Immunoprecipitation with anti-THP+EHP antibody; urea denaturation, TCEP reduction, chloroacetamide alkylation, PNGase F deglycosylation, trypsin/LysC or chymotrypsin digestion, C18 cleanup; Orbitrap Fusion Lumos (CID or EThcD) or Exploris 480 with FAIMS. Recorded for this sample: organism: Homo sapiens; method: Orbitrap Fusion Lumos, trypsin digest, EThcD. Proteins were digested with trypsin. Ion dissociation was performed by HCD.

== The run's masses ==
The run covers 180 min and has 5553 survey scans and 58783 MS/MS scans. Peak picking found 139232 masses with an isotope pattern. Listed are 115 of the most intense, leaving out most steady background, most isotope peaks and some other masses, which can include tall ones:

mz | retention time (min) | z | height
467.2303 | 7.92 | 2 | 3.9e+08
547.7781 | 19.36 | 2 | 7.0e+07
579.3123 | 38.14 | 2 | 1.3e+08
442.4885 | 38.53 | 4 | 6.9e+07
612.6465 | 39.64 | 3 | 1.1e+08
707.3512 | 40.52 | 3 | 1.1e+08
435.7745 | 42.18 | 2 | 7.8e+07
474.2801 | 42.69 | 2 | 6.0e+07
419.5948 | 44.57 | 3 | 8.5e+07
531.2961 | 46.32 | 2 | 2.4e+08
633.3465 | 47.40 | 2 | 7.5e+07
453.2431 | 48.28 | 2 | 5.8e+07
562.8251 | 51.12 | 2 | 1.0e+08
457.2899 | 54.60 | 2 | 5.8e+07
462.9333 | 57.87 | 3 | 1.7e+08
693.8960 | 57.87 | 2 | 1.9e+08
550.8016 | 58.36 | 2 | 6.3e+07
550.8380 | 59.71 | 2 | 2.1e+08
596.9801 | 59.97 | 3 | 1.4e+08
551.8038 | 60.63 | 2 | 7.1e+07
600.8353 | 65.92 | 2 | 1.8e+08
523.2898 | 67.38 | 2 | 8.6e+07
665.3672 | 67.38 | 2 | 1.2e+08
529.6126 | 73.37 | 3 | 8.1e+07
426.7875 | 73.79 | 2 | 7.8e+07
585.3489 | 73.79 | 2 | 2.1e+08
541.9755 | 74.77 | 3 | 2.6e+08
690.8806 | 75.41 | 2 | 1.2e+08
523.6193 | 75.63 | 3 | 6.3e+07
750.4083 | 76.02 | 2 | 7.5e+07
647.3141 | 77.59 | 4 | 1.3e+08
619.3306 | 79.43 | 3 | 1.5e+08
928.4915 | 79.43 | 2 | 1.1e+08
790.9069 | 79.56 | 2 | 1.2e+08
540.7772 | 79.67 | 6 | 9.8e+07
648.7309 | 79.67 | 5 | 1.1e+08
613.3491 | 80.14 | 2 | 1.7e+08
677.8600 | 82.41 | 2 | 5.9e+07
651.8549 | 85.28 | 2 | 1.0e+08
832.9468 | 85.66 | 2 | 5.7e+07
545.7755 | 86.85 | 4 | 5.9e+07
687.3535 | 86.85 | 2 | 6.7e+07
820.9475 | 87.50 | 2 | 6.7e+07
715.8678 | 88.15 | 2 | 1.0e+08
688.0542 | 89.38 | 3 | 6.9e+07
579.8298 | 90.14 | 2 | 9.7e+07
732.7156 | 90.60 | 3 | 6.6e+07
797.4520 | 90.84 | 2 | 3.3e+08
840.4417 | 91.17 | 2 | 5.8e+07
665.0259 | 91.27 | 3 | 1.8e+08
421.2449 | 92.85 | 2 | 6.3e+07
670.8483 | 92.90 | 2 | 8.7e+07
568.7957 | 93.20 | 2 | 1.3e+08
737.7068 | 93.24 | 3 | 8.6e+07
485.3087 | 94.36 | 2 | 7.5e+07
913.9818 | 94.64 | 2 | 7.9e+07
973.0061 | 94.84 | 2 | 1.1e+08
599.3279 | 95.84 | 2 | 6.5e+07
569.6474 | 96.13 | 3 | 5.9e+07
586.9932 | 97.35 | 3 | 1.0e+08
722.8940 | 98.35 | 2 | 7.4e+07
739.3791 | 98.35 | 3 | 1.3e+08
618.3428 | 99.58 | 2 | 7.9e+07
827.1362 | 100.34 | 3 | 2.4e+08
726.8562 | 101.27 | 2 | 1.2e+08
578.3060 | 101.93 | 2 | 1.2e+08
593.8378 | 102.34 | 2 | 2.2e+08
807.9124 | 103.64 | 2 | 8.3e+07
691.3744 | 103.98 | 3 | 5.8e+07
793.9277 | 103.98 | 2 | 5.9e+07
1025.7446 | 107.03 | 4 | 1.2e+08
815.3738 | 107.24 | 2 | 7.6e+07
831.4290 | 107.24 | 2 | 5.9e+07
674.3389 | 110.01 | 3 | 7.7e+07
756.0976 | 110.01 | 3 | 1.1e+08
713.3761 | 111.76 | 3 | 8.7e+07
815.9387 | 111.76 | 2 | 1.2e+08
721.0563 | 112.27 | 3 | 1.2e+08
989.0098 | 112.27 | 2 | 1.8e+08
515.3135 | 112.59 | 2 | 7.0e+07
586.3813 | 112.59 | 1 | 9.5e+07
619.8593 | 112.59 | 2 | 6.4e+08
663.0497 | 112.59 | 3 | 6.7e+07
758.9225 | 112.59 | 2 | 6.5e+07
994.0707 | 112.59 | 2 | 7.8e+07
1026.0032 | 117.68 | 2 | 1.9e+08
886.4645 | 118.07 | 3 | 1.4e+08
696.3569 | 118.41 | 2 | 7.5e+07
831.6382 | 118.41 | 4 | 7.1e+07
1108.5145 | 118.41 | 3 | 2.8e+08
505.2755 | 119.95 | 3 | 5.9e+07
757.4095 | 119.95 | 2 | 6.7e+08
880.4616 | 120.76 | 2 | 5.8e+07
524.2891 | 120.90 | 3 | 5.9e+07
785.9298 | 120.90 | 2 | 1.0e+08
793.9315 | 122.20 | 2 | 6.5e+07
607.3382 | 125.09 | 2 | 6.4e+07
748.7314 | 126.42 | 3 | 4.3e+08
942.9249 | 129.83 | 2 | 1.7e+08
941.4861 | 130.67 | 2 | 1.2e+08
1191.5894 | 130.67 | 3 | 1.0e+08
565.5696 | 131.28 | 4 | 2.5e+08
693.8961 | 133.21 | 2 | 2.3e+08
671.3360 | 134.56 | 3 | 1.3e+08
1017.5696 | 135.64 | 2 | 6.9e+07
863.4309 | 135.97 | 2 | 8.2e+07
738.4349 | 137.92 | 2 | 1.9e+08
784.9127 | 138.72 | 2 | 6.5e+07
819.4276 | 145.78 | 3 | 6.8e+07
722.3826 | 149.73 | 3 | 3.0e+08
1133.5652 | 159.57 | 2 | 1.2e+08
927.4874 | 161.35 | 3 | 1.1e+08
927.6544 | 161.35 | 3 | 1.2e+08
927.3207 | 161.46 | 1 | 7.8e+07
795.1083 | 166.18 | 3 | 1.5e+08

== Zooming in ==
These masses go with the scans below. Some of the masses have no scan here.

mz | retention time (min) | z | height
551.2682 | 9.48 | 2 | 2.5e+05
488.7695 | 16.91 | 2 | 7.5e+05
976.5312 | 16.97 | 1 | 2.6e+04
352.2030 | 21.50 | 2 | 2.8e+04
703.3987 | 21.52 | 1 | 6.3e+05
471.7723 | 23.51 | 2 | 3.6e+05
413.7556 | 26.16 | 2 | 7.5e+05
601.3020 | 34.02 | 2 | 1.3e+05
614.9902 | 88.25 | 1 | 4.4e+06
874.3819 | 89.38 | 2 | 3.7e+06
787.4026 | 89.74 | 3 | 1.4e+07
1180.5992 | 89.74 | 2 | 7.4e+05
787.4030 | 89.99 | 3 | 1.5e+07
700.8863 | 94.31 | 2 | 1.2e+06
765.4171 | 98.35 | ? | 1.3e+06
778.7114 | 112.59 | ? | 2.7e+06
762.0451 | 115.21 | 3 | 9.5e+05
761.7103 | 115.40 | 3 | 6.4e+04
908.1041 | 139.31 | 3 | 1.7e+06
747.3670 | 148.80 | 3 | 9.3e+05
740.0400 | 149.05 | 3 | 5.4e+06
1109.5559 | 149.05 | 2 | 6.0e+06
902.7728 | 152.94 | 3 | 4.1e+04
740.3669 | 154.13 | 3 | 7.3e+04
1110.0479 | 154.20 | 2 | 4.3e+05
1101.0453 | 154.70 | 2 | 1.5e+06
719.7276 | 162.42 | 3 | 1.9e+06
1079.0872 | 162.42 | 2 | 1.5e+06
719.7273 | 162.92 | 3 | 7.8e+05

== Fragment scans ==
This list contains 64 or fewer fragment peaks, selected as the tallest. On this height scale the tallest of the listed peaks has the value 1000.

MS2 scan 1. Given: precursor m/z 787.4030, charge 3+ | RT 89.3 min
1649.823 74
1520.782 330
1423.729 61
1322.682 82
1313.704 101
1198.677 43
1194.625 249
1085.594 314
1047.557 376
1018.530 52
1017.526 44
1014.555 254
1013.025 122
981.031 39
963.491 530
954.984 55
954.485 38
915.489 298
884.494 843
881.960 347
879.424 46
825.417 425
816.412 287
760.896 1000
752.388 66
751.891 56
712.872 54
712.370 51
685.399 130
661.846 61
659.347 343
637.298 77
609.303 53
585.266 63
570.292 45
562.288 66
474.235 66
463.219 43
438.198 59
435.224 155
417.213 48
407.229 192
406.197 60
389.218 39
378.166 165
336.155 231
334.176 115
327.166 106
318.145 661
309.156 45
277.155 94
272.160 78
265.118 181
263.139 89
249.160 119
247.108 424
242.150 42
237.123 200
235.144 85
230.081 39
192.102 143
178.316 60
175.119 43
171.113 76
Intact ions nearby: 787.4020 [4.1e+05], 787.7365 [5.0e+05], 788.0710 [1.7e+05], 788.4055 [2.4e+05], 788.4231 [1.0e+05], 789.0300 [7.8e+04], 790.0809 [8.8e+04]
Ions assigned: 171.113 internal AV, 175.119 y1, 235.144 internal VY-CO, 237.123 a2, 247.108 b2-H2O, 249.160 internal YI-CO, 263.139 internal VY, 265.118 b2, 272.160 internal TAV, 277.155 internal YI, 309.156 internal PTQ-H2O, 318.145 b3-H2O, 327.166 internal PTQ, 334.176 internal AVY, 336.155 b3, 389.218 internal YPK, 406.197 internal YIE, 407.229 a4, 417.213 b4-H2O, 435.224 b4, 474.235 internal PTQF, 637.298 internal PTQFY, 659.347 y6, 661.846 y11++, 712.370 y12++, 712.872 y12++ M+1, 751.891 y13-H2O++, 752.388 y13-NH3++, 760.896 y13++, 816.412 y14-H2O++, 825.417 y14++, 881.960 y15++, 884.494 y8, 954.485 y16-H2O++, 954.984 b16-H2O++, 963.491 y16++, 1013.025 y17++, 1047.557 y9, 1194.625 y10, 1322.682 y11, 1423.729 y12, 1520.782 y13, 1649.823 y14
Candidate peptides:
* YTAVYIEPTQFYPKPQATSR	99%

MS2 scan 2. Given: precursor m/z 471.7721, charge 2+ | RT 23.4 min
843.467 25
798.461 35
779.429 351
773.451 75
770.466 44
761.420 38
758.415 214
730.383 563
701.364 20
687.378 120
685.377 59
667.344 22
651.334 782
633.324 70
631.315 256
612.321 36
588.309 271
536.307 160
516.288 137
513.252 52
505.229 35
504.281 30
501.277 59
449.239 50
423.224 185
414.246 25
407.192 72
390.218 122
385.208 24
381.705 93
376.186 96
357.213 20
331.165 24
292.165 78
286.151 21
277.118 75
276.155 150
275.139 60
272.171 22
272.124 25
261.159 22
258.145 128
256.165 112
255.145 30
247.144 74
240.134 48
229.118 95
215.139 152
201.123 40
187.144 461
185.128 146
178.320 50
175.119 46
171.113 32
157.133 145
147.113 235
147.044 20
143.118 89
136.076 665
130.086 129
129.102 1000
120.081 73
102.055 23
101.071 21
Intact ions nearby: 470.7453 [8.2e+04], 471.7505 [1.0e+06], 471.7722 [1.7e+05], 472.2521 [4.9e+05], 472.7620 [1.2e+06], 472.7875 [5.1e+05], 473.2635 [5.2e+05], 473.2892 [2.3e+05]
Ions assigned: 157.133 a2, 175.119 y1, 185.128 b2, 255.145 y2-NH3, 256.165 b3, 272.171 y2, 414.246 y4, 501.277 y5, 588.309 y6, 687.378 y7, 758.415 y8
Candidate peptides:
* ALAVSSAAPR	90%
Likely interfering peptide: YKDLFEK, 2+, precursor 471.75. Ions: 147.113 y1, 276.155 y2, 292.165 b2, 407.192 b3, 423.224 y3, 536.307 y4, 651.334 y5, 667.344 b5, 779.429 y6

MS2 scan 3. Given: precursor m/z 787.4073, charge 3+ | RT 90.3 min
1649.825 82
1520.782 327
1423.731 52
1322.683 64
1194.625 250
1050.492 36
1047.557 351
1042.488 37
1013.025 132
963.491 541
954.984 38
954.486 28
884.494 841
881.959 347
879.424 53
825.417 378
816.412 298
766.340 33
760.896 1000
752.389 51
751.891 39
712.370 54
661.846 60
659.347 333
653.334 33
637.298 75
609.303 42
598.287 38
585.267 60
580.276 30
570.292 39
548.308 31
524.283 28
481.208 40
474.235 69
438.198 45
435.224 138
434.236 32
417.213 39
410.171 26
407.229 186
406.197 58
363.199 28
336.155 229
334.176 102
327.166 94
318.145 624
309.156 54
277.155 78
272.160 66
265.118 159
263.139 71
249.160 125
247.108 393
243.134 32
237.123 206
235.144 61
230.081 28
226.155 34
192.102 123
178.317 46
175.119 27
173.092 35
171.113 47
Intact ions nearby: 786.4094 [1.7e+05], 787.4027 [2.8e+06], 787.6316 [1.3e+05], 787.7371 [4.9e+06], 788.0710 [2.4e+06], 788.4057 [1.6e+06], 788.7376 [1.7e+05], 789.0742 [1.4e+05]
Same precursor as scan 1. The peaks in common include that scan's y12++, y13, y13++, y14, y14++, y15++, y16++ and y17++.
Ions assigned: 171.113 internal AV, 173.092 internal TA, 175.119 y1, 226.155 internal PK, 235.144 internal VY-CO, 237.123 a2, 243.134 internal IE, 247.108 b2-H2O, 249.160 internal YI-CO, 263.139 internal VY, 265.118 b2, 272.160 internal TAV, 277.155 internal YI, 309.156 internal PTQ-H2O, 318.145 b3-H2O, 327.166 internal PTQ, 334.176 internal AVY, 336.155 b3, 363.199 y3, 406.197 internal YIE, 407.229 a4, 417.213 b4-H2O, 434.236 y4, 435.224 b4, 474.235 internal PTQF, 524.283 y9++, 570.292 a5, 580.276 b5-H2O, 598.287 b5, 637.298 internal PTQFY, 653.334 y11-NH3++, 659.347 y6, 661.846 y11++, 712.370 y12++, 751.891 y13-H2O++, 752.389 y13-NH3++, 760.896 y13++, 816.412 y14-H2O++, 825.417 y14++, 881.959 y15++, 884.494 y8, 954.486 y16-H2O++, 954.984 b16-H2O++, 963.491 y16++, 1013.025 y17++, 1047.557 y9, 1194.625 y10, 1322.683 y11, 1423.731 y12, 1520.782 y13, 1649.825 y14
Candidate peptides:
* YTAVYIEPTQFYPKPQATSR	90%

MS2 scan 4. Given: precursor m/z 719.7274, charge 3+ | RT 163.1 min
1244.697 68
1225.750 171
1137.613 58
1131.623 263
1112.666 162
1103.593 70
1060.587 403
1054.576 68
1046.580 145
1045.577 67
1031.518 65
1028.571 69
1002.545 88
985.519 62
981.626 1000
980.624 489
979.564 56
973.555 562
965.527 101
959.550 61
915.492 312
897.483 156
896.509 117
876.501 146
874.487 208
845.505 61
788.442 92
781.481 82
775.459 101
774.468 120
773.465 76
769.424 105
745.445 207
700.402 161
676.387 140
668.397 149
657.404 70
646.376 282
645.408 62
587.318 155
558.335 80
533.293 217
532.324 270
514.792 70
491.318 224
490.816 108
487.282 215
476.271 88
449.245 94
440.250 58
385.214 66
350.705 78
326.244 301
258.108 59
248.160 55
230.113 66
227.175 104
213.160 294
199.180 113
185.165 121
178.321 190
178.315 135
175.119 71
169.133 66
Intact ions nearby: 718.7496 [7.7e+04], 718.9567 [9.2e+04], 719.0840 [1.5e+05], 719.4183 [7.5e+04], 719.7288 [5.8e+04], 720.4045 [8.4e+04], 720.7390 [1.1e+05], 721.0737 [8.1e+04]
Ions assigned: 169.133 a2, 248.160 y2, 476.271 y4, 533.293 y5, 646.376 y6, 668.397 b7, 745.445 y7, 781.481 b8, 874.487 y8, 896.509 b9, 965.527 b10-H2O, 985.519 y9-NH3, 1002.545 y9, 1054.576 b11, 1103.593 y10, 1137.613 b12-H2O
Candidate peptides:
* VPVGTTIIDSATQEVIGDLTK	99%
Likely interfering peptide: LLLAGQDLATISNAQIPFLR, 3+, precursor 718.75. Ions: 175.119 y1, 227.175 b2, 532.324 y4, 645.408 y5, 773.465 y6, 1045.577 y9

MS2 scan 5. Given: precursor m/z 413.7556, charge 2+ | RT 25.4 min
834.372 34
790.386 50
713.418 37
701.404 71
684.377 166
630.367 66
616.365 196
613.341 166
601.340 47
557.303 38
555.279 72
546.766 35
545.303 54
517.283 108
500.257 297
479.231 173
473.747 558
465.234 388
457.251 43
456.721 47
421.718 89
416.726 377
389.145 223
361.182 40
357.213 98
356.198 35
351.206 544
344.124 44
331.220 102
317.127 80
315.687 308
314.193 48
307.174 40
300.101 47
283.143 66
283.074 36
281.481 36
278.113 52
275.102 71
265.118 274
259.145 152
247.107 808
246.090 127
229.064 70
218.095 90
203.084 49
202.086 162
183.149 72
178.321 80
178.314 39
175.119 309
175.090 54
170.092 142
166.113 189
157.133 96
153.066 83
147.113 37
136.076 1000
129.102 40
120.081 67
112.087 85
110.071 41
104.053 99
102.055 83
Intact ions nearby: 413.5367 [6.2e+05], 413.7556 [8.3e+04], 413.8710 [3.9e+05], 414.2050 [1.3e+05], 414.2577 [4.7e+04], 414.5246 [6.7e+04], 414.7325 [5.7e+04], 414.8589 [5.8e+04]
Ions assigned: 129.102 y1-H2O, 147.113 y1, 183.149 a2, 357.213 y7++, 616.365 y6, 713.418 y7
Candidate peptides:
* LPPASLTK	90%

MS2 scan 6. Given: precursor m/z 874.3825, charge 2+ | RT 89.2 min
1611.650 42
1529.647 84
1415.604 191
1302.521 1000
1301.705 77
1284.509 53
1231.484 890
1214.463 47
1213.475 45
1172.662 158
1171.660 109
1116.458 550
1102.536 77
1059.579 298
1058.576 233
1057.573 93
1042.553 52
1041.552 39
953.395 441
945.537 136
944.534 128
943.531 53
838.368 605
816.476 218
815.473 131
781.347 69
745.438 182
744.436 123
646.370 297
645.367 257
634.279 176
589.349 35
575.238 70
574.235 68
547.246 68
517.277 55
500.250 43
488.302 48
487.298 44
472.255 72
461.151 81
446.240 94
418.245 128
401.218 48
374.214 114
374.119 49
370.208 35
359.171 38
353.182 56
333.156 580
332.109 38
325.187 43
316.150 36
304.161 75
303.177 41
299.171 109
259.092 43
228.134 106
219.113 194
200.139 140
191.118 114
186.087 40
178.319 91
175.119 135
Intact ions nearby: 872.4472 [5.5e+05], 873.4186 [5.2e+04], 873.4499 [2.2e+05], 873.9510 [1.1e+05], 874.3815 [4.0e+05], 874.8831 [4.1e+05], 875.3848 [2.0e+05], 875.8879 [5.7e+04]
Ions assigned: 175.119 y1, 186.087 internal AN, 191.118 a2, 200.139 internal NL-CO, 219.113 b2, 228.134 internal NL, 259.092 internal EE, 299.171 internal ANL, 304.161 y2, 333.156 b3, 370.208 internal ANLA, 418.245 a4, 446.240 b4, 500.250 b5-NH3, 517.277 b5, 547.246 y4, 634.279 y5, 781.347 y6, 838.368 y7, 953.395 y8, 1116.458 y9, 1213.475 y10-H2O, 1214.463 y10-NH3, 1231.484 y10, 1284.509 y11-H2O, 1302.521 y11, 1415.604 y12, 1529.647 y13
Candidate peptides:
* FANLADYDGFSNEER	99%

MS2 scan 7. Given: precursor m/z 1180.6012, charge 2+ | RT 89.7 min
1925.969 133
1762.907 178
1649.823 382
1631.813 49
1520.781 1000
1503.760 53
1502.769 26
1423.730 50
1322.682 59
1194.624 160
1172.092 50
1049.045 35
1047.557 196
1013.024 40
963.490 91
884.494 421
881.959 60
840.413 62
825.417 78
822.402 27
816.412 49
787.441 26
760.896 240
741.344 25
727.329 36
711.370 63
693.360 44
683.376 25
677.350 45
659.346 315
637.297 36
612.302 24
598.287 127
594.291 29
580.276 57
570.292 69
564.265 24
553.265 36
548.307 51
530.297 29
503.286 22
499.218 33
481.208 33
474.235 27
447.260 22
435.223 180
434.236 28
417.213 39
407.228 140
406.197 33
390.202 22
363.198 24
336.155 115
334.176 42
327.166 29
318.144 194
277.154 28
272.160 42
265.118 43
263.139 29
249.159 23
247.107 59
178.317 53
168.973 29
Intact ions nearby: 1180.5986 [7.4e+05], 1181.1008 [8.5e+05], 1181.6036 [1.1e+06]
Same neutral mass as scan 1, at another charge and at about the same time. Recurring here: scan 1's y12, y13, y13++, y14, y14++, y15++, y16++ and y17++.
Ions assigned: 247.107 b2-H2O, 249.159 internal YI-CO, 263.139 internal VY, 265.118 b2, 272.160 internal TAV, 277.154 internal YI, 318.144 b3-H2O, 327.166 internal PTQ, 334.176 internal AVY, 336.155 b3, 363.198 y3, 406.197 internal YIE, 407.228 a4, 417.213 b4-H2O, 434.236 y4, 435.223 b4, 447.260 internal AVYI, 474.235 internal PTQF, 570.292 a5, 580.276 b5-H2O, 598.287 b5, 637.297 internal PTQFY, 659.346 y6, 683.376 a6, 693.360 b6-H2O, 711.370 b6, 760.896 y13++, 787.441 y7, 816.412 y14-H2O++, 822.402 b7-H2O, 825.417 y14++, 840.413 b7, 881.959 y15++, 884.494 y8, 963.490 y16++, 1013.024 y17++, 1047.557 y9, 1172.092 precursor-NH3++, 1194.624 y10, 1322.682 y11, 1423.730 y12, 1502.769 y13-H2O, 1503.760 y13-NH3, 1520.781 y13, 1631.813 y14-H2O, 1649.823 y14, 1762.907 y15, 1925.969 y16
Candidate peptides:
* YTAVYIEPTQFYPKPQATSR	99%

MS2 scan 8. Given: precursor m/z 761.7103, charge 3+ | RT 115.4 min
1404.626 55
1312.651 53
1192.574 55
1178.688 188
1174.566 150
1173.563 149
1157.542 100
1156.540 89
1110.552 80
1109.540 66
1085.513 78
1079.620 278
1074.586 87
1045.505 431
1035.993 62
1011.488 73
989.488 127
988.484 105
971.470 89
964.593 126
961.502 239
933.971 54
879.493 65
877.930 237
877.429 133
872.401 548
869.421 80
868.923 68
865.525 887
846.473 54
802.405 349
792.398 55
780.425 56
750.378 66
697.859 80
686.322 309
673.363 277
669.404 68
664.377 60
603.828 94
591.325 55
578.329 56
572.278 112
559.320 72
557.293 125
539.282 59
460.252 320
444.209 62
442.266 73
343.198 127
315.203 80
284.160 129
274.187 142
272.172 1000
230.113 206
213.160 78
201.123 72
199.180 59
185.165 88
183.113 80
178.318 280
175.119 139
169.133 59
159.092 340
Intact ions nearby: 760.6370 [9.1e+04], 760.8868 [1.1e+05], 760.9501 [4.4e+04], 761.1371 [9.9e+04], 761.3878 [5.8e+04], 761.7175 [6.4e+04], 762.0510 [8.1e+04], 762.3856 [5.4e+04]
Ions assigned: 159.092 imm(W), 175.119 y1, 183.113 b2-H2O, 201.123 b2, 272.172 y2, 284.160 b3-H2O, 572.278 y5, 578.329 internal PVGPQV, 686.322 y6, 780.425 b8, 872.401 y7, 879.493 b9, 971.470 y8, 1085.513 y9, 1312.651 b13, 1404.626 y12
Candidate peptides:
* VTTPVGPQVGDFNVWNANDPR	99%

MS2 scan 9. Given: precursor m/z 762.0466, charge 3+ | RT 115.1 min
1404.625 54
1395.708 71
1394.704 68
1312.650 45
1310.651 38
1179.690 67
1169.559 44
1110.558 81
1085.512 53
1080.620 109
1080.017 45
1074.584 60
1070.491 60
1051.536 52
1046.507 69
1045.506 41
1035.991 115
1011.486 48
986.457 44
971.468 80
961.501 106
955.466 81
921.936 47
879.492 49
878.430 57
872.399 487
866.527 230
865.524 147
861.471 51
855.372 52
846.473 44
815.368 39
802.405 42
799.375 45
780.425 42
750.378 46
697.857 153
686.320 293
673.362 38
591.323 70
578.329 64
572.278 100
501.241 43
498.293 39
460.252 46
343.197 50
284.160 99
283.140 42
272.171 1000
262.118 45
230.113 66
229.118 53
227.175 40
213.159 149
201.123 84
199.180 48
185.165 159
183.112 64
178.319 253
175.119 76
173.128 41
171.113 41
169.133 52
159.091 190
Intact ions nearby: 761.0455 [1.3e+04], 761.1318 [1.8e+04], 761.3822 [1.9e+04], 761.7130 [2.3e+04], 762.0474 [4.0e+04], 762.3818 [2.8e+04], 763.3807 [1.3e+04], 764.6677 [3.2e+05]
Ions assigned: 159.091 imm(W), 173.128 a2, 175.119 y1, 183.112 b2-H2O, 201.123 b2, 262.118 internal FN, 272.171 y2, 283.140 internal GPQ, 284.160 b3-H2O, 498.293 b5, 501.241 y4, 572.278 y5, 578.329 internal PVGPQV, 686.320 y6, 780.425 b8, 855.372 y7-NH3, 872.399 y7, 879.492 b9, 971.468 y8, 1051.536 b11, 1085.512 y9, 1312.650 b13, 1394.704 b14-NH3, 1395.708 b14-NH3 M+1, 1404.625 y12
Candidate peptides:
* VTTPVGPQVGDFNVWNANDPR via the M+1 peak	99%

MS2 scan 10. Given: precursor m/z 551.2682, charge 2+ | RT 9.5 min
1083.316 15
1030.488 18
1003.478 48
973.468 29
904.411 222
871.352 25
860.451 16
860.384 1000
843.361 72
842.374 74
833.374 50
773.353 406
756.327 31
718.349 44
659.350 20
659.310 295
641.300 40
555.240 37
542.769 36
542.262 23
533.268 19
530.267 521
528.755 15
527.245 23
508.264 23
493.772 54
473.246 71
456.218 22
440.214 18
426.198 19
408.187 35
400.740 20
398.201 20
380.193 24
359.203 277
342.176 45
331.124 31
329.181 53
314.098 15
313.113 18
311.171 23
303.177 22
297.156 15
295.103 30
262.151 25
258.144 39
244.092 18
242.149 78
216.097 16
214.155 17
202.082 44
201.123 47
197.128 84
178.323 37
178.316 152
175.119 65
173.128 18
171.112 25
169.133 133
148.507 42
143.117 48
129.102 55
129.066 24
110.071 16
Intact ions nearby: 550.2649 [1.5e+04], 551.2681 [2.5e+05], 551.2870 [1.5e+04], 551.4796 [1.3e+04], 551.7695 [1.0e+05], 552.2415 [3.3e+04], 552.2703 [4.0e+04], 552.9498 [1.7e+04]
Ions assigned: 129.066 b2, 143.117 internal GI-CO, 171.112 internal GI, 173.128 internal IS-CO, 175.119 y1, 201.123 internal IS, 202.082 internal SN, 214.155 a3, 216.097 internal NE-CO, 242.149 b3, 244.092 internal NE, 258.144 internal GIS, 262.151 y2, 311.171 b4-H2O, 313.113 internal SNE-H2O, 329.181 b4, 331.124 internal SNE, 342.176 y3-NH3, 359.203 y3, 426.198 b5-NH3, 456.218 y4-NH3, 473.246 y4, 530.267 y5, 542.262 precursor-H2O++, 555.240 b6-NH3, 641.300 y6-H2O, 659.310 y6, 756.327 y7-NH3, 773.353 y7, 842.374 y8-H2O, 843.361 y8-NH3, 860.384 y8, 973.468 y9, 1030.488 y10
Candidate peptides:
* AGISNEGNPSR	99%

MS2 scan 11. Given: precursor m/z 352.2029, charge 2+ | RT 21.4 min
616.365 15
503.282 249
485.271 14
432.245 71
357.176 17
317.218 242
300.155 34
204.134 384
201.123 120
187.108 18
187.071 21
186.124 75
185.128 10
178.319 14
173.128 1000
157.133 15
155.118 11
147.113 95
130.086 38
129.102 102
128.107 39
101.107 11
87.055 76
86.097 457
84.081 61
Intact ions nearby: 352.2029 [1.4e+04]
Ions assigned: 84.081 imm(K-NH3), 86.097 imm(L/I), 101.107 imm(K), 129.102 y1-H2O, 130.086 y1-NH3, 147.113 y1, 157.133 internal LA-CO, 173.128 a2, 185.128 internal LA, 186.124 y2-H2O, 187.071 internal AD, 187.108 y2-NH3, 201.123 b2, 204.134 y2, 300.155 internal LAD, 317.218 y3, 357.176 internal ADIG, 432.245 y4, 485.271 y5-H2O, 503.282 y5, 616.365 y6
Candidate peptides:
* SLADIGK	98%

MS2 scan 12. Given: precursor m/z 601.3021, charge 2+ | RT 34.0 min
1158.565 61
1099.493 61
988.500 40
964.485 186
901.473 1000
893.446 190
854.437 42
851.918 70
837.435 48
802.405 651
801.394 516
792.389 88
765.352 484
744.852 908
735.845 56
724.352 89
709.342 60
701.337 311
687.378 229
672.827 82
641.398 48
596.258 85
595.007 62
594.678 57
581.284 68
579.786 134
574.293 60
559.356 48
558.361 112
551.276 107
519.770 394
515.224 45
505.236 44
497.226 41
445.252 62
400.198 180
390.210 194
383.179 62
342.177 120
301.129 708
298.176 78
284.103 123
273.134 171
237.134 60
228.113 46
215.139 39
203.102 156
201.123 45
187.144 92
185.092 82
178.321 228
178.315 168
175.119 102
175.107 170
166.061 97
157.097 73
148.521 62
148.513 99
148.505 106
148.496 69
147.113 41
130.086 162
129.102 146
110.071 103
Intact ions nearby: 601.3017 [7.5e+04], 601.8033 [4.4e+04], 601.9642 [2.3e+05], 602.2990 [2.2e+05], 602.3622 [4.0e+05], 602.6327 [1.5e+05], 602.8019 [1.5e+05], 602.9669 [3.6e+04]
Ions assigned: 110.071 imm(H), 175.119 y1, 273.134 a2, 301.129 b2, 400.198 b3, 445.252 y4, 505.236 b9-H2O++, 515.224 b4, 519.770 y9++, 574.293 y5, 687.378 y6, 802.405 y7, 901.473 y8
Candidate peptides:
* YHVDLEQAAR	99%

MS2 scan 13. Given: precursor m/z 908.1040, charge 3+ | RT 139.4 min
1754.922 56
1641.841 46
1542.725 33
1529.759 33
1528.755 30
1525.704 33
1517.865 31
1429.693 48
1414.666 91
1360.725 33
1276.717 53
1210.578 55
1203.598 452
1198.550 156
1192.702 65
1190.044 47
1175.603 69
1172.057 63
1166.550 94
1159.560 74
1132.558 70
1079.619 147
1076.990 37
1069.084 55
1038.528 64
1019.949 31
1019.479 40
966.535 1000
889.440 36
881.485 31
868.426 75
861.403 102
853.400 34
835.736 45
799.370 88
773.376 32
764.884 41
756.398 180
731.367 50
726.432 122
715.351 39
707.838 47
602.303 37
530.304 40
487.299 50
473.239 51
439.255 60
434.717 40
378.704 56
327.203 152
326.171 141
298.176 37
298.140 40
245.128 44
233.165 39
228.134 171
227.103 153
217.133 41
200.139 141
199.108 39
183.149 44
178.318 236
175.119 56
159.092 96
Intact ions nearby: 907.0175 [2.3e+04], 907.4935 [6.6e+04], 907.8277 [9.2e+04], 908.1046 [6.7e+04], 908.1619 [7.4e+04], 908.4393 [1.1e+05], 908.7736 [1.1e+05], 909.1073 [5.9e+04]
Ions assigned: 175.119 y1, 200.139 a2, 228.134 b2, 327.203 b3, 434.717 y8++, 473.239 internal PFLD, 487.299 y5, 707.838 y14++, 731.367 y7, 799.370 y22+++, 853.400 y16++, 868.426 y8, 1019.949 y19++, 1038.528 y10, 1166.550 y22-CH4SO++, 1190.044 y22-NH3++, 1198.550 y22++, 1210.578 y12, 1414.666 y14, 1525.704 y15-NH3, 1542.725 y15
Candidate peptides:
* NLVPFLDM(+15.99)AYQGFGDGIHEDAAAVR	99%

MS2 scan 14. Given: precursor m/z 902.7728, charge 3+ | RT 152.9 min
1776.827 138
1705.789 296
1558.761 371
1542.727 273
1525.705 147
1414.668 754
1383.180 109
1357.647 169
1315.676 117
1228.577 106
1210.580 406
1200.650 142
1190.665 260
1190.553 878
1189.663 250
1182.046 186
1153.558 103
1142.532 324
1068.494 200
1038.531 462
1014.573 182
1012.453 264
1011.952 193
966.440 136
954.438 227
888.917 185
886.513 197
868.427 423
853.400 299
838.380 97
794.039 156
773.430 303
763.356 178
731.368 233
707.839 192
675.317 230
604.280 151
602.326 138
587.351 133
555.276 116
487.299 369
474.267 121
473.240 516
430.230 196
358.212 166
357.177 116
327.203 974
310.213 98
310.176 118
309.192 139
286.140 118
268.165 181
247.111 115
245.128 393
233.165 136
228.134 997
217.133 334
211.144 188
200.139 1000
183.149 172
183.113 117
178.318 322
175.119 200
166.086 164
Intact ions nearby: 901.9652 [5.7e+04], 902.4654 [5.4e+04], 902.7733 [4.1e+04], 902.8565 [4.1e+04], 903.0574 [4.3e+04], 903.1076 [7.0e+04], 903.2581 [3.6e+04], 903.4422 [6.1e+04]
Against scan 13, the neutral mass is about 15.99 Da lighter. The peaks in common include scan 13's y7, y8, y10, y12, y14, y14++, y15 and y16++. Moved by the same mass, divided by the ion's charge: that scan's y19++ to 1011.952, y22++ to 1190.553, y22+++ to 794.039.
Ions assigned: 175.119 y1, 200.139 a2, 217.133 internal PF-CO, 228.134 b2, 245.128 internal PF, 286.140 internal DGI, 309.192 b3-H2O, 310.176 b3-NH3, 310.213 internal LVP, 327.203 b3, 358.212 internal PFL, 473.240 internal PFLD, 487.299 y5, 602.326 y6, 604.280 internal PFLDM, 675.317 internal PFLDMA, 707.839 y14++, 731.368 y7, 763.356 y15-NH3++, 794.039 y22+++, 853.400 y16++, 868.427 y8, 888.917 y17++, 954.438 y18++, 1011.952 y19++, 1012.453 y19++ M+1, 1038.531 y10, 1068.494 y20++, 1153.558 y11, 1182.046 y22-NH3++, 1190.553 y22++, 1210.580 y12, 1357.647 y13, 1414.668 y14, 1525.705 y15-NH3, 1542.727 y15, 1705.789 y16, 1776.827 y17
Candidate peptides:
* NLVPFLDMAYQGFGDGIHEDAAAVR	99%

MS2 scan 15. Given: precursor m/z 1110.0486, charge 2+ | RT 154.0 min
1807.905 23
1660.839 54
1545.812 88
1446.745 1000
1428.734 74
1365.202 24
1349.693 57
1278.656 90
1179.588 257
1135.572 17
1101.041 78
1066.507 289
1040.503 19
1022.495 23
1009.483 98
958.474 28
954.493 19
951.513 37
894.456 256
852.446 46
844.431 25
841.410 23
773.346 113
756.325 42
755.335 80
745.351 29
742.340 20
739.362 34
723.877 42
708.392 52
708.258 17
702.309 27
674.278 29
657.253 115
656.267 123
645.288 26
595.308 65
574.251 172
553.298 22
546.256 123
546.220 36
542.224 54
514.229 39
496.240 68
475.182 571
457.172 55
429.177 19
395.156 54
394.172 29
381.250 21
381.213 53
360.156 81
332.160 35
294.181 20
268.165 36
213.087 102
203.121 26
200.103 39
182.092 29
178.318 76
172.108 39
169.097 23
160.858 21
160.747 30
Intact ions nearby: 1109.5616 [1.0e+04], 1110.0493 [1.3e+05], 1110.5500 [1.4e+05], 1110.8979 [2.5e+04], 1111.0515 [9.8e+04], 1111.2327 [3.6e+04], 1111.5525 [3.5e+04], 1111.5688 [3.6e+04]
Ions assigned: 169.097 internal AP, 172.108 a2, 182.092 b2-H2O, 200.103 b2, 213.087 internal PD, 268.165 internal VPA, 294.181 y2, 360.156 internal PDF, 381.213 y3, 381.250 internal PAVL, 394.172 b4-H2O, 395.156 b4-NH3, 475.182 internal PDFD, 496.240 y4, 542.224 b5-NH3, 553.298 internal PAVLGN(+0.98), 574.251 internal PDFDV, 595.308 y5, 656.267 b6-H2O, 657.253 b6-NH3, 674.278 b6, 708.392 y6, 723.877 y14++, 745.351 a7, 755.335 b7-H2O, 756.325 b7-NH3, 773.346 b7, 894.456 y8, 1009.483 y9, 1022.495 b10-H2O, 1040.503 b10, 1066.507 y10, 1101.041 precursor-H2O++, 1135.572 b11-H2O, 1179.588 y11, 1278.656 y12, 1349.693 y13, 1428.734 y14-H2O, 1446.745 y14, 1545.812 y15, 1660.839 y16, 1807.905 y17
Candidate peptides:
* QAPDFDVPAVLGN(+0.98)GEIVDSFK	99%

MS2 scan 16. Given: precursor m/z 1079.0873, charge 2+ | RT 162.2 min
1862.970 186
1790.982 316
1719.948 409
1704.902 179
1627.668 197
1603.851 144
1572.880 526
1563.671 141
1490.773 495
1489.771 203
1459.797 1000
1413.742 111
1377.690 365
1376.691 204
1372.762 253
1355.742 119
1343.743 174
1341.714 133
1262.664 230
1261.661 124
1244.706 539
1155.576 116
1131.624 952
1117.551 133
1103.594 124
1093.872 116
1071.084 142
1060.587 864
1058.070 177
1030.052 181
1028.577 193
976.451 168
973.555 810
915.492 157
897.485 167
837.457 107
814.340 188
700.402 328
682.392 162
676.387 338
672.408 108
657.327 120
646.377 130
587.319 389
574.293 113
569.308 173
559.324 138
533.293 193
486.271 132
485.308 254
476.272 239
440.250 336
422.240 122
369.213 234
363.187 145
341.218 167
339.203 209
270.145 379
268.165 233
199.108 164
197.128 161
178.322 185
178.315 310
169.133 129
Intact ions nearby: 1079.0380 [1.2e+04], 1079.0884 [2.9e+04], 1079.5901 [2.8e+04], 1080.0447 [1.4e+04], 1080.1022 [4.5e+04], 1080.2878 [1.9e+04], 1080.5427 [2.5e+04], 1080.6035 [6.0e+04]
The same neutral mass as scan 4, at another charge. Recurring here: that scan's y4, y5, y6 and y10.
Ions assigned: 169.133 a2, 197.128 b2, 476.272 y4, 533.293 y5, 646.377 y6, 1103.594 y10, 1261.661 y12, 1376.691 y13, 1489.771 y14
Candidate peptides:
* VPVGTTIIDSATQEVIGDLTK	90%

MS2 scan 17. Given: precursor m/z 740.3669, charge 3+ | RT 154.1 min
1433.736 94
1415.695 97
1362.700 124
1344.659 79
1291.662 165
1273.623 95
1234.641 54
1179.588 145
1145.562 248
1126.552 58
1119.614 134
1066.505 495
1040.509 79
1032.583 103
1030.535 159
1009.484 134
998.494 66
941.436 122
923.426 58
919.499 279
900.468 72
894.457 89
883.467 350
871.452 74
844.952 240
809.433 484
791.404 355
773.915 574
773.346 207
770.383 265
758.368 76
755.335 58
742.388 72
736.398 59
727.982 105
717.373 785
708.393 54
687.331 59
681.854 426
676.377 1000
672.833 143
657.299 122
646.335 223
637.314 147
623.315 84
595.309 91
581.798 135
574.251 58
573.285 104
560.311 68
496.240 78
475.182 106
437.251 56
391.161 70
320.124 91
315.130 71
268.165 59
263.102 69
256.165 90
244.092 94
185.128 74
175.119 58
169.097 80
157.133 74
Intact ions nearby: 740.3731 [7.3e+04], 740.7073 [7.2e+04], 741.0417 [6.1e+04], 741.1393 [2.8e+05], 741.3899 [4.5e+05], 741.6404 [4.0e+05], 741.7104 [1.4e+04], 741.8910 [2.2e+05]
Same neutral mass as scan 15, in a different charge state and at about the same time. Recurring here: that scan's b10, y4, y5, y6, y8, y9, y10 and y11.
Ions assigned: 496.240 y4, 595.309 y5, 708.393 y6, 755.335 b7-H2O, 773.346 b7, 894.457 y8, 923.426 b9-H2O, 941.436 b9, 1009.484 y9, 1040.509 b10, 1066.505 y10, 1179.588 y11
Candidate peptides:
* QAPDFDVPAVLGN(+0.98)GEIVDSFK	90%

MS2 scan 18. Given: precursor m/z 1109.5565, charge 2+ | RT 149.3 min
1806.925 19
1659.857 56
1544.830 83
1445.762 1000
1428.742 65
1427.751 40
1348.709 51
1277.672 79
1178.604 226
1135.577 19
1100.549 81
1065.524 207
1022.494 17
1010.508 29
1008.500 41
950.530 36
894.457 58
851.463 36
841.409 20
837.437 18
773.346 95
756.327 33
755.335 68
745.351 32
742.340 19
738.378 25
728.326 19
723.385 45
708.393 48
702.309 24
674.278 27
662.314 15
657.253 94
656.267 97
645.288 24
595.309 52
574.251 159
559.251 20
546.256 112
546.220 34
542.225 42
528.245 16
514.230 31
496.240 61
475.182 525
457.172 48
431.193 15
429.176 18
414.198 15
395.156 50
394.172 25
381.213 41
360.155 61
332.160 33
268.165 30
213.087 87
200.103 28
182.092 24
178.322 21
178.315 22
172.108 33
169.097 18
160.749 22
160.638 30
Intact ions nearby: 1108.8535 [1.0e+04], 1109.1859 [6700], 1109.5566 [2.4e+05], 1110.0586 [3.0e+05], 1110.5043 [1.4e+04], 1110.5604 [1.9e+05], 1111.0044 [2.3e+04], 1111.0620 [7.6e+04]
Compared with scan 17, the neutral mass is about 0.98 Da lighter. The peaks in common include that scan's b7, y4, y5, y6 and y8. Shifted by that mass: that scan's y9 to 1008.500, y10 to 1065.524, y11 to 1178.604.
Ions assigned: 169.097 internal AP, 172.108 a2, 182.092 b2-H2O, 200.103 b2, 213.087 internal PD, 268.165 internal VPA, 360.155 internal PDF, 381.213 y3, 394.172 b4-H2O, 395.156 b4-NH3, 414.198 internal NGEI, 431.193 internal APDF, 475.182 internal PDFD, 496.240 y4, 542.225 b5-NH3, 559.251 b5, 574.251 internal PDFDV, 595.309 y5, 656.267 b6-H2O, 657.253 b6-NH3, 674.278 b6, 708.393 y6, 723.385 y14++, 745.351 a7, 755.335 b7-H2O, 756.327 b7-NH3, 773.346 b7, 837.437 y7, 894.457 y8, 1008.500 y9, 1022.494 b10-H2O, 1065.524 y10, 1100.549 precursor-H2O++, 1135.577 b11-H2O, 1178.604 y11, 1277.672 y12, 1348.709 y13, 1427.751 y14-H2O, 1428.742 y14-NH3, 1445.762 y14, 1544.830 y15, 1659.857 y16, 1806.925 y17
Candidate peptides:
* QAPDFDVPAVLGNGEIVDSFK	99%

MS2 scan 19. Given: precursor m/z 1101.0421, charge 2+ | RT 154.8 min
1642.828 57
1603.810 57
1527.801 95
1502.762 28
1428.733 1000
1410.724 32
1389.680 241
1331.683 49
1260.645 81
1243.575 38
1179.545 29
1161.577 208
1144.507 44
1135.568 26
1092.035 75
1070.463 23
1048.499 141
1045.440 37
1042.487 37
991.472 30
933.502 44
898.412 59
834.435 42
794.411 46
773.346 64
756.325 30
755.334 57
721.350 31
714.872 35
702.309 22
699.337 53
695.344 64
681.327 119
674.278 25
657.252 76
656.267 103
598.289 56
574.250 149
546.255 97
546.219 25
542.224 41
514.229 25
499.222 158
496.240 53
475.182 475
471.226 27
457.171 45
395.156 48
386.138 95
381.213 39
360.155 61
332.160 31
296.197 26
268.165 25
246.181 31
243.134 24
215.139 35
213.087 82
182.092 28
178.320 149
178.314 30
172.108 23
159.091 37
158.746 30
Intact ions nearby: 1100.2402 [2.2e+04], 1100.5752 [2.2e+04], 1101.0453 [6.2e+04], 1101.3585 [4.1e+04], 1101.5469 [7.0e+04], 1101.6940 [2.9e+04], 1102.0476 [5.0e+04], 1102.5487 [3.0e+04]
Relative to scan 18, this peptide measures about 17.03 Da lighter. The peaks in common include scan 18's b6, b7, y3 and y4. Shifted by that mass: scan 18's y9 to 991.472, y10 to 1048.499, y11 to 1161.577, y12 to 1260.645, y13 to 1331.683.
Ions assigned: 172.108 a2, 182.092 b2-H2O, 213.087 internal PD, 215.139 internal EI-CO, 243.134 internal EI, 268.165 internal VPA, 360.155 internal PDF, 381.213 y3, 395.156 b4-NH3, 475.182 internal PDFD, 496.240 y4, 542.224 b5-NH3, 574.250 internal PDFDV, 656.267 b6-H2O, 657.252 b6-NH3, 674.278 b6, 714.872 y14++, 755.334 b7-H2O, 756.325 b7-NH3, 773.346 b7, 991.472 y9, 1048.499 y10, 1092.035 precursor-H2O++, 1135.568 b11-H2O, 1161.577 y11, 1260.645 y12, 1331.683 y13, 1410.724 y14-H2O, 1428.733 y14, 1527.801 y15, 1642.828 y16
Candidate peptides:
* QAPDFDVPAVLGN(-17.03)GEIVDSFK	70%
* something unlisted	30%

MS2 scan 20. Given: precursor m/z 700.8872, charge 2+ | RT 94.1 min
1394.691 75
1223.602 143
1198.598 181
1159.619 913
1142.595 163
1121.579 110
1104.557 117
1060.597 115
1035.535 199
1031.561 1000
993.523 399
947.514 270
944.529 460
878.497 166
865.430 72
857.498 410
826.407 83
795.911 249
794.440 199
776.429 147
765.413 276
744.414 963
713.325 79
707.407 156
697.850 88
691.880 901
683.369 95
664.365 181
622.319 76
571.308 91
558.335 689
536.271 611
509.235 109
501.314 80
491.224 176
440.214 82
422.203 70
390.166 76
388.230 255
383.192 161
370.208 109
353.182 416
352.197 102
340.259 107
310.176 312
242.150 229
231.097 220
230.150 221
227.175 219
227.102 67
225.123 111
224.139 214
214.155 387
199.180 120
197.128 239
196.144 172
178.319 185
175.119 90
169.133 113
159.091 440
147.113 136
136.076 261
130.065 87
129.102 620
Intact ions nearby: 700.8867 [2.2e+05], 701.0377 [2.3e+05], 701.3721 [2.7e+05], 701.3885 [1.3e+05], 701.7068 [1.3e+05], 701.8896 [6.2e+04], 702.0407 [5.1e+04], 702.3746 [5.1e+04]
Ions assigned: 159.091 imm(W), 175.119 y1, 214.155 a2, 224.139 b2-H2O, 225.123 b2-NH3, 242.150 b2, 352.197 b3-H2O, 353.182 b3-NH3, 370.208 b3, 388.230 y4, 440.214 b4-NH3, 501.314 y5, 558.335 y6, 571.308 y11-H2O++, 691.880 precursor-H2O++, 744.414 y7, 826.407 b7-NH3, 857.498 y8, 944.529 y9, 1031.561 y10, 1142.595 y11-NH3, 1159.619 y11
Candidate peptides:
* QLQSSLWGLGGVR	99%

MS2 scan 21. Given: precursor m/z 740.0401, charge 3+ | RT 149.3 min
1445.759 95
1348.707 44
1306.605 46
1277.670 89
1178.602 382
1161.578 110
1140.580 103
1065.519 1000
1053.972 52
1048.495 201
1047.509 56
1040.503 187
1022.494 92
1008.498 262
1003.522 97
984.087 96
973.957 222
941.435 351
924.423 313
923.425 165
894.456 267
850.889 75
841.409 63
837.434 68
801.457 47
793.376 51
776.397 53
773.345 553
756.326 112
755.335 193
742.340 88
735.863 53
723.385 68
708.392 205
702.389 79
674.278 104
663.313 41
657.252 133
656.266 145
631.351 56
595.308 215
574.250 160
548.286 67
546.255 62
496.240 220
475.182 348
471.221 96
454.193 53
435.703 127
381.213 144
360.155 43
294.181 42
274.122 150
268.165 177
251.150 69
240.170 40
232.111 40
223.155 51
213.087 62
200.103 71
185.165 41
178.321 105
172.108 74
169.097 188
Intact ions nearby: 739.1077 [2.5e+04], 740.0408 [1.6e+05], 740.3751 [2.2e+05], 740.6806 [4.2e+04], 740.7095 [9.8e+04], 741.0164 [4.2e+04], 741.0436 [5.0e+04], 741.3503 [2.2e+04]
Same neutral mass as scan 18, at another charge and at about the same time. The peaks in common include that scan's y8, y9, y10, y11, y12, y13, y14 and y14++.
Ions assigned: 169.097 internal AP, 172.108 a2, 200.103 b2, 213.087 internal PD, 268.165 internal VPA, 294.181 y2, 360.155 internal PDF, 381.213 y3, 475.182 internal PDFD, 496.240 y4, 574.250 internal PDFDV, 595.308 y5, 656.266 b6-H2O, 657.252 b6-NH3, 674.278 b6, 708.392 y6, 723.385 y14++, 755.335 b7-H2O, 756.326 b7-NH3, 773.345 b7, 837.434 y7, 894.456 y8, 923.425 b9-H2O, 941.435 b9, 1008.498 y9, 1022.494 b10-H2O, 1040.503 b10, 1047.509 y10-H2O, 1048.495 y10-NH3, 1065.519 y10, 1161.578 y11-NH3, 1178.602 y11, 1277.670 y12, 1348.707 y13, 1445.759 y14
Candidate peptides:
* QAPDFDVPAVLGNGEIVDSFK	99%

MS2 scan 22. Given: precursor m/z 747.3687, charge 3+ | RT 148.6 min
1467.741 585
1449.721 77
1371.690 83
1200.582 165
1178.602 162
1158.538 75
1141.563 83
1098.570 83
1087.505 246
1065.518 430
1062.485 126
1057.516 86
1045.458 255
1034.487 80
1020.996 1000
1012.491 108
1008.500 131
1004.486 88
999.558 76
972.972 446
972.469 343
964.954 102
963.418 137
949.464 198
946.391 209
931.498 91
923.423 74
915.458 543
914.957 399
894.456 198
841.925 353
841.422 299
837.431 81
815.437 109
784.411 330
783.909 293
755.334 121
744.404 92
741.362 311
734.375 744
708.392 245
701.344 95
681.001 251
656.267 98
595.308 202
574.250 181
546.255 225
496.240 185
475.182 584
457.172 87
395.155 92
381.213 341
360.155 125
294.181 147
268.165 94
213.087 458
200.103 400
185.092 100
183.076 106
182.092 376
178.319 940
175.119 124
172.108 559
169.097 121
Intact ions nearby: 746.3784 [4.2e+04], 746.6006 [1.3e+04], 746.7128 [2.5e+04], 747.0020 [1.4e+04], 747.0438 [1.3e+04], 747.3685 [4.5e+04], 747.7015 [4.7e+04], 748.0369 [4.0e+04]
Ions assigned: no assignments
Candidate peptides: unknown

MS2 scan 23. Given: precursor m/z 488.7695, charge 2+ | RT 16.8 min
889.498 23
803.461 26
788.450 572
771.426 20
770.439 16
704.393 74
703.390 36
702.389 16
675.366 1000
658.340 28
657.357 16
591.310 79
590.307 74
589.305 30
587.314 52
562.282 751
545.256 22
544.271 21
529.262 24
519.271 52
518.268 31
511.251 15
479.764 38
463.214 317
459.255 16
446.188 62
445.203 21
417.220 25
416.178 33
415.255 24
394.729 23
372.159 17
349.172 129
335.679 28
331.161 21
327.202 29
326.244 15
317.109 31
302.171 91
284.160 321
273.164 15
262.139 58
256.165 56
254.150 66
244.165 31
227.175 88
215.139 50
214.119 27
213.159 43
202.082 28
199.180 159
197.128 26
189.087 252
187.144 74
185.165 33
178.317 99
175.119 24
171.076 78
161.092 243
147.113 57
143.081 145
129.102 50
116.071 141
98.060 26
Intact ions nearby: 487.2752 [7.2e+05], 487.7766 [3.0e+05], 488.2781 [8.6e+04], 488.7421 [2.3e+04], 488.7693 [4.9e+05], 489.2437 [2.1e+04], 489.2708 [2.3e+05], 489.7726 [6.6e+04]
Ions assigned: 129.102 y1-H2O, 147.113 y1, 161.092 a2, 171.076 b2-H2O, 185.165 internal IV-CO, 187.144 internal TI-CO, 189.087 b2, 197.128 internal TI-H2O, 199.180 internal II-CO, 202.082 internal NS, 213.159 internal IV, 214.119 internal VN, 215.139 internal TI, 227.175 internal II, 262.139 y2, 284.160 b3-H2O, 302.171 b3, 317.109 internal NSD, 326.244 internal IIV, 327.202 internal IVN, 331.161 y3-H2O, 349.172 y3, 394.729 y7++, 415.255 b4, 416.178 internal VNSD, 445.203 y4-H2O, 446.188 y4-NH3, 463.214 y4, 479.764 precursor-H2O++, 544.271 y5-H2O, 545.256 y5-NH3, 562.282 y5, 657.357 y6-H2O, 658.340 y6-NH3, 675.366 y6, 770.439 y7-H2O, 771.426 y7-NH3, 788.450 y7, 889.498 y8
Candidate peptides:
* STIIVNSDK	99%
Likely interfering peptide: ATVLATGGAGR, 2+, precursor 487.28. Ions: 175.119 y1, 417.220 y5, 518.268 y6, 589.305 y7, 702.389 y8

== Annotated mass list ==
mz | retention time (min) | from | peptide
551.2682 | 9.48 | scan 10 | AGISNEGNPSR
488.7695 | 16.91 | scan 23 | STIIVNSDK
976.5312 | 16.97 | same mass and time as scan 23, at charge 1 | STIIVNSDK
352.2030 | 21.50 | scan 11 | SLADIGK
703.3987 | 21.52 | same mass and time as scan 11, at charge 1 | SLADIGK
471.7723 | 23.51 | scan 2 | ALAVSSAAPR
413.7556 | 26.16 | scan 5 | LPPASLTK
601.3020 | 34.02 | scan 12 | YHVDLEQAAR
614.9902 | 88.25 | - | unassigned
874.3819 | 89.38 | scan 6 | FANLADYDGFSNEER
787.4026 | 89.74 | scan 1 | YTAVYIEPTQFYPKPQATSR
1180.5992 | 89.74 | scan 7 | YTAVYIEPTQFYPKPQATSR
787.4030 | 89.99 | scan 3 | YTAVYIEPTQFYPKPQATSR
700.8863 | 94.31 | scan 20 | QLQSSLWGLGGVR
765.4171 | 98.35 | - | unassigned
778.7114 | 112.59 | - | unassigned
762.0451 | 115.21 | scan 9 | VTTPVGPQVGDFNVWNANDPR via the M+1 peak
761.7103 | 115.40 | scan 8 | VTTPVGPQVGDFNVWNANDPR
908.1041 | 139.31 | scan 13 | NLVPFLDM(+15.99)AYQGFGDGIHEDAAAVR
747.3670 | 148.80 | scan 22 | unassigned
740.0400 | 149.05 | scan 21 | QAPDFDVPAVLGNGEIVDSFK
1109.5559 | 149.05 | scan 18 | QAPDFDVPAVLGNGEIVDSFK
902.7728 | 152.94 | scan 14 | NLVPFLDMAYQGFGDGIHEDAAAVR
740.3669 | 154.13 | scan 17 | QAPDFDVPAVLGN(+0.98)GEIVDSFK
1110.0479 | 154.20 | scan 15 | QAPDFDVPAVLGN(+0.98)GEIVDSFK
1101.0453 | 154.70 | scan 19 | QAPDFDVPAVLGN(-17.03)GEIVDSFK (uncertain)
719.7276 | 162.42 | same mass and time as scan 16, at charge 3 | VPVGTTIIDSATQEVIGDLTK
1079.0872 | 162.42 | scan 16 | VPVGTTIIDSATQEVIGDLTK
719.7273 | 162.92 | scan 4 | VPVGTTIIDSATQEVIGDLTK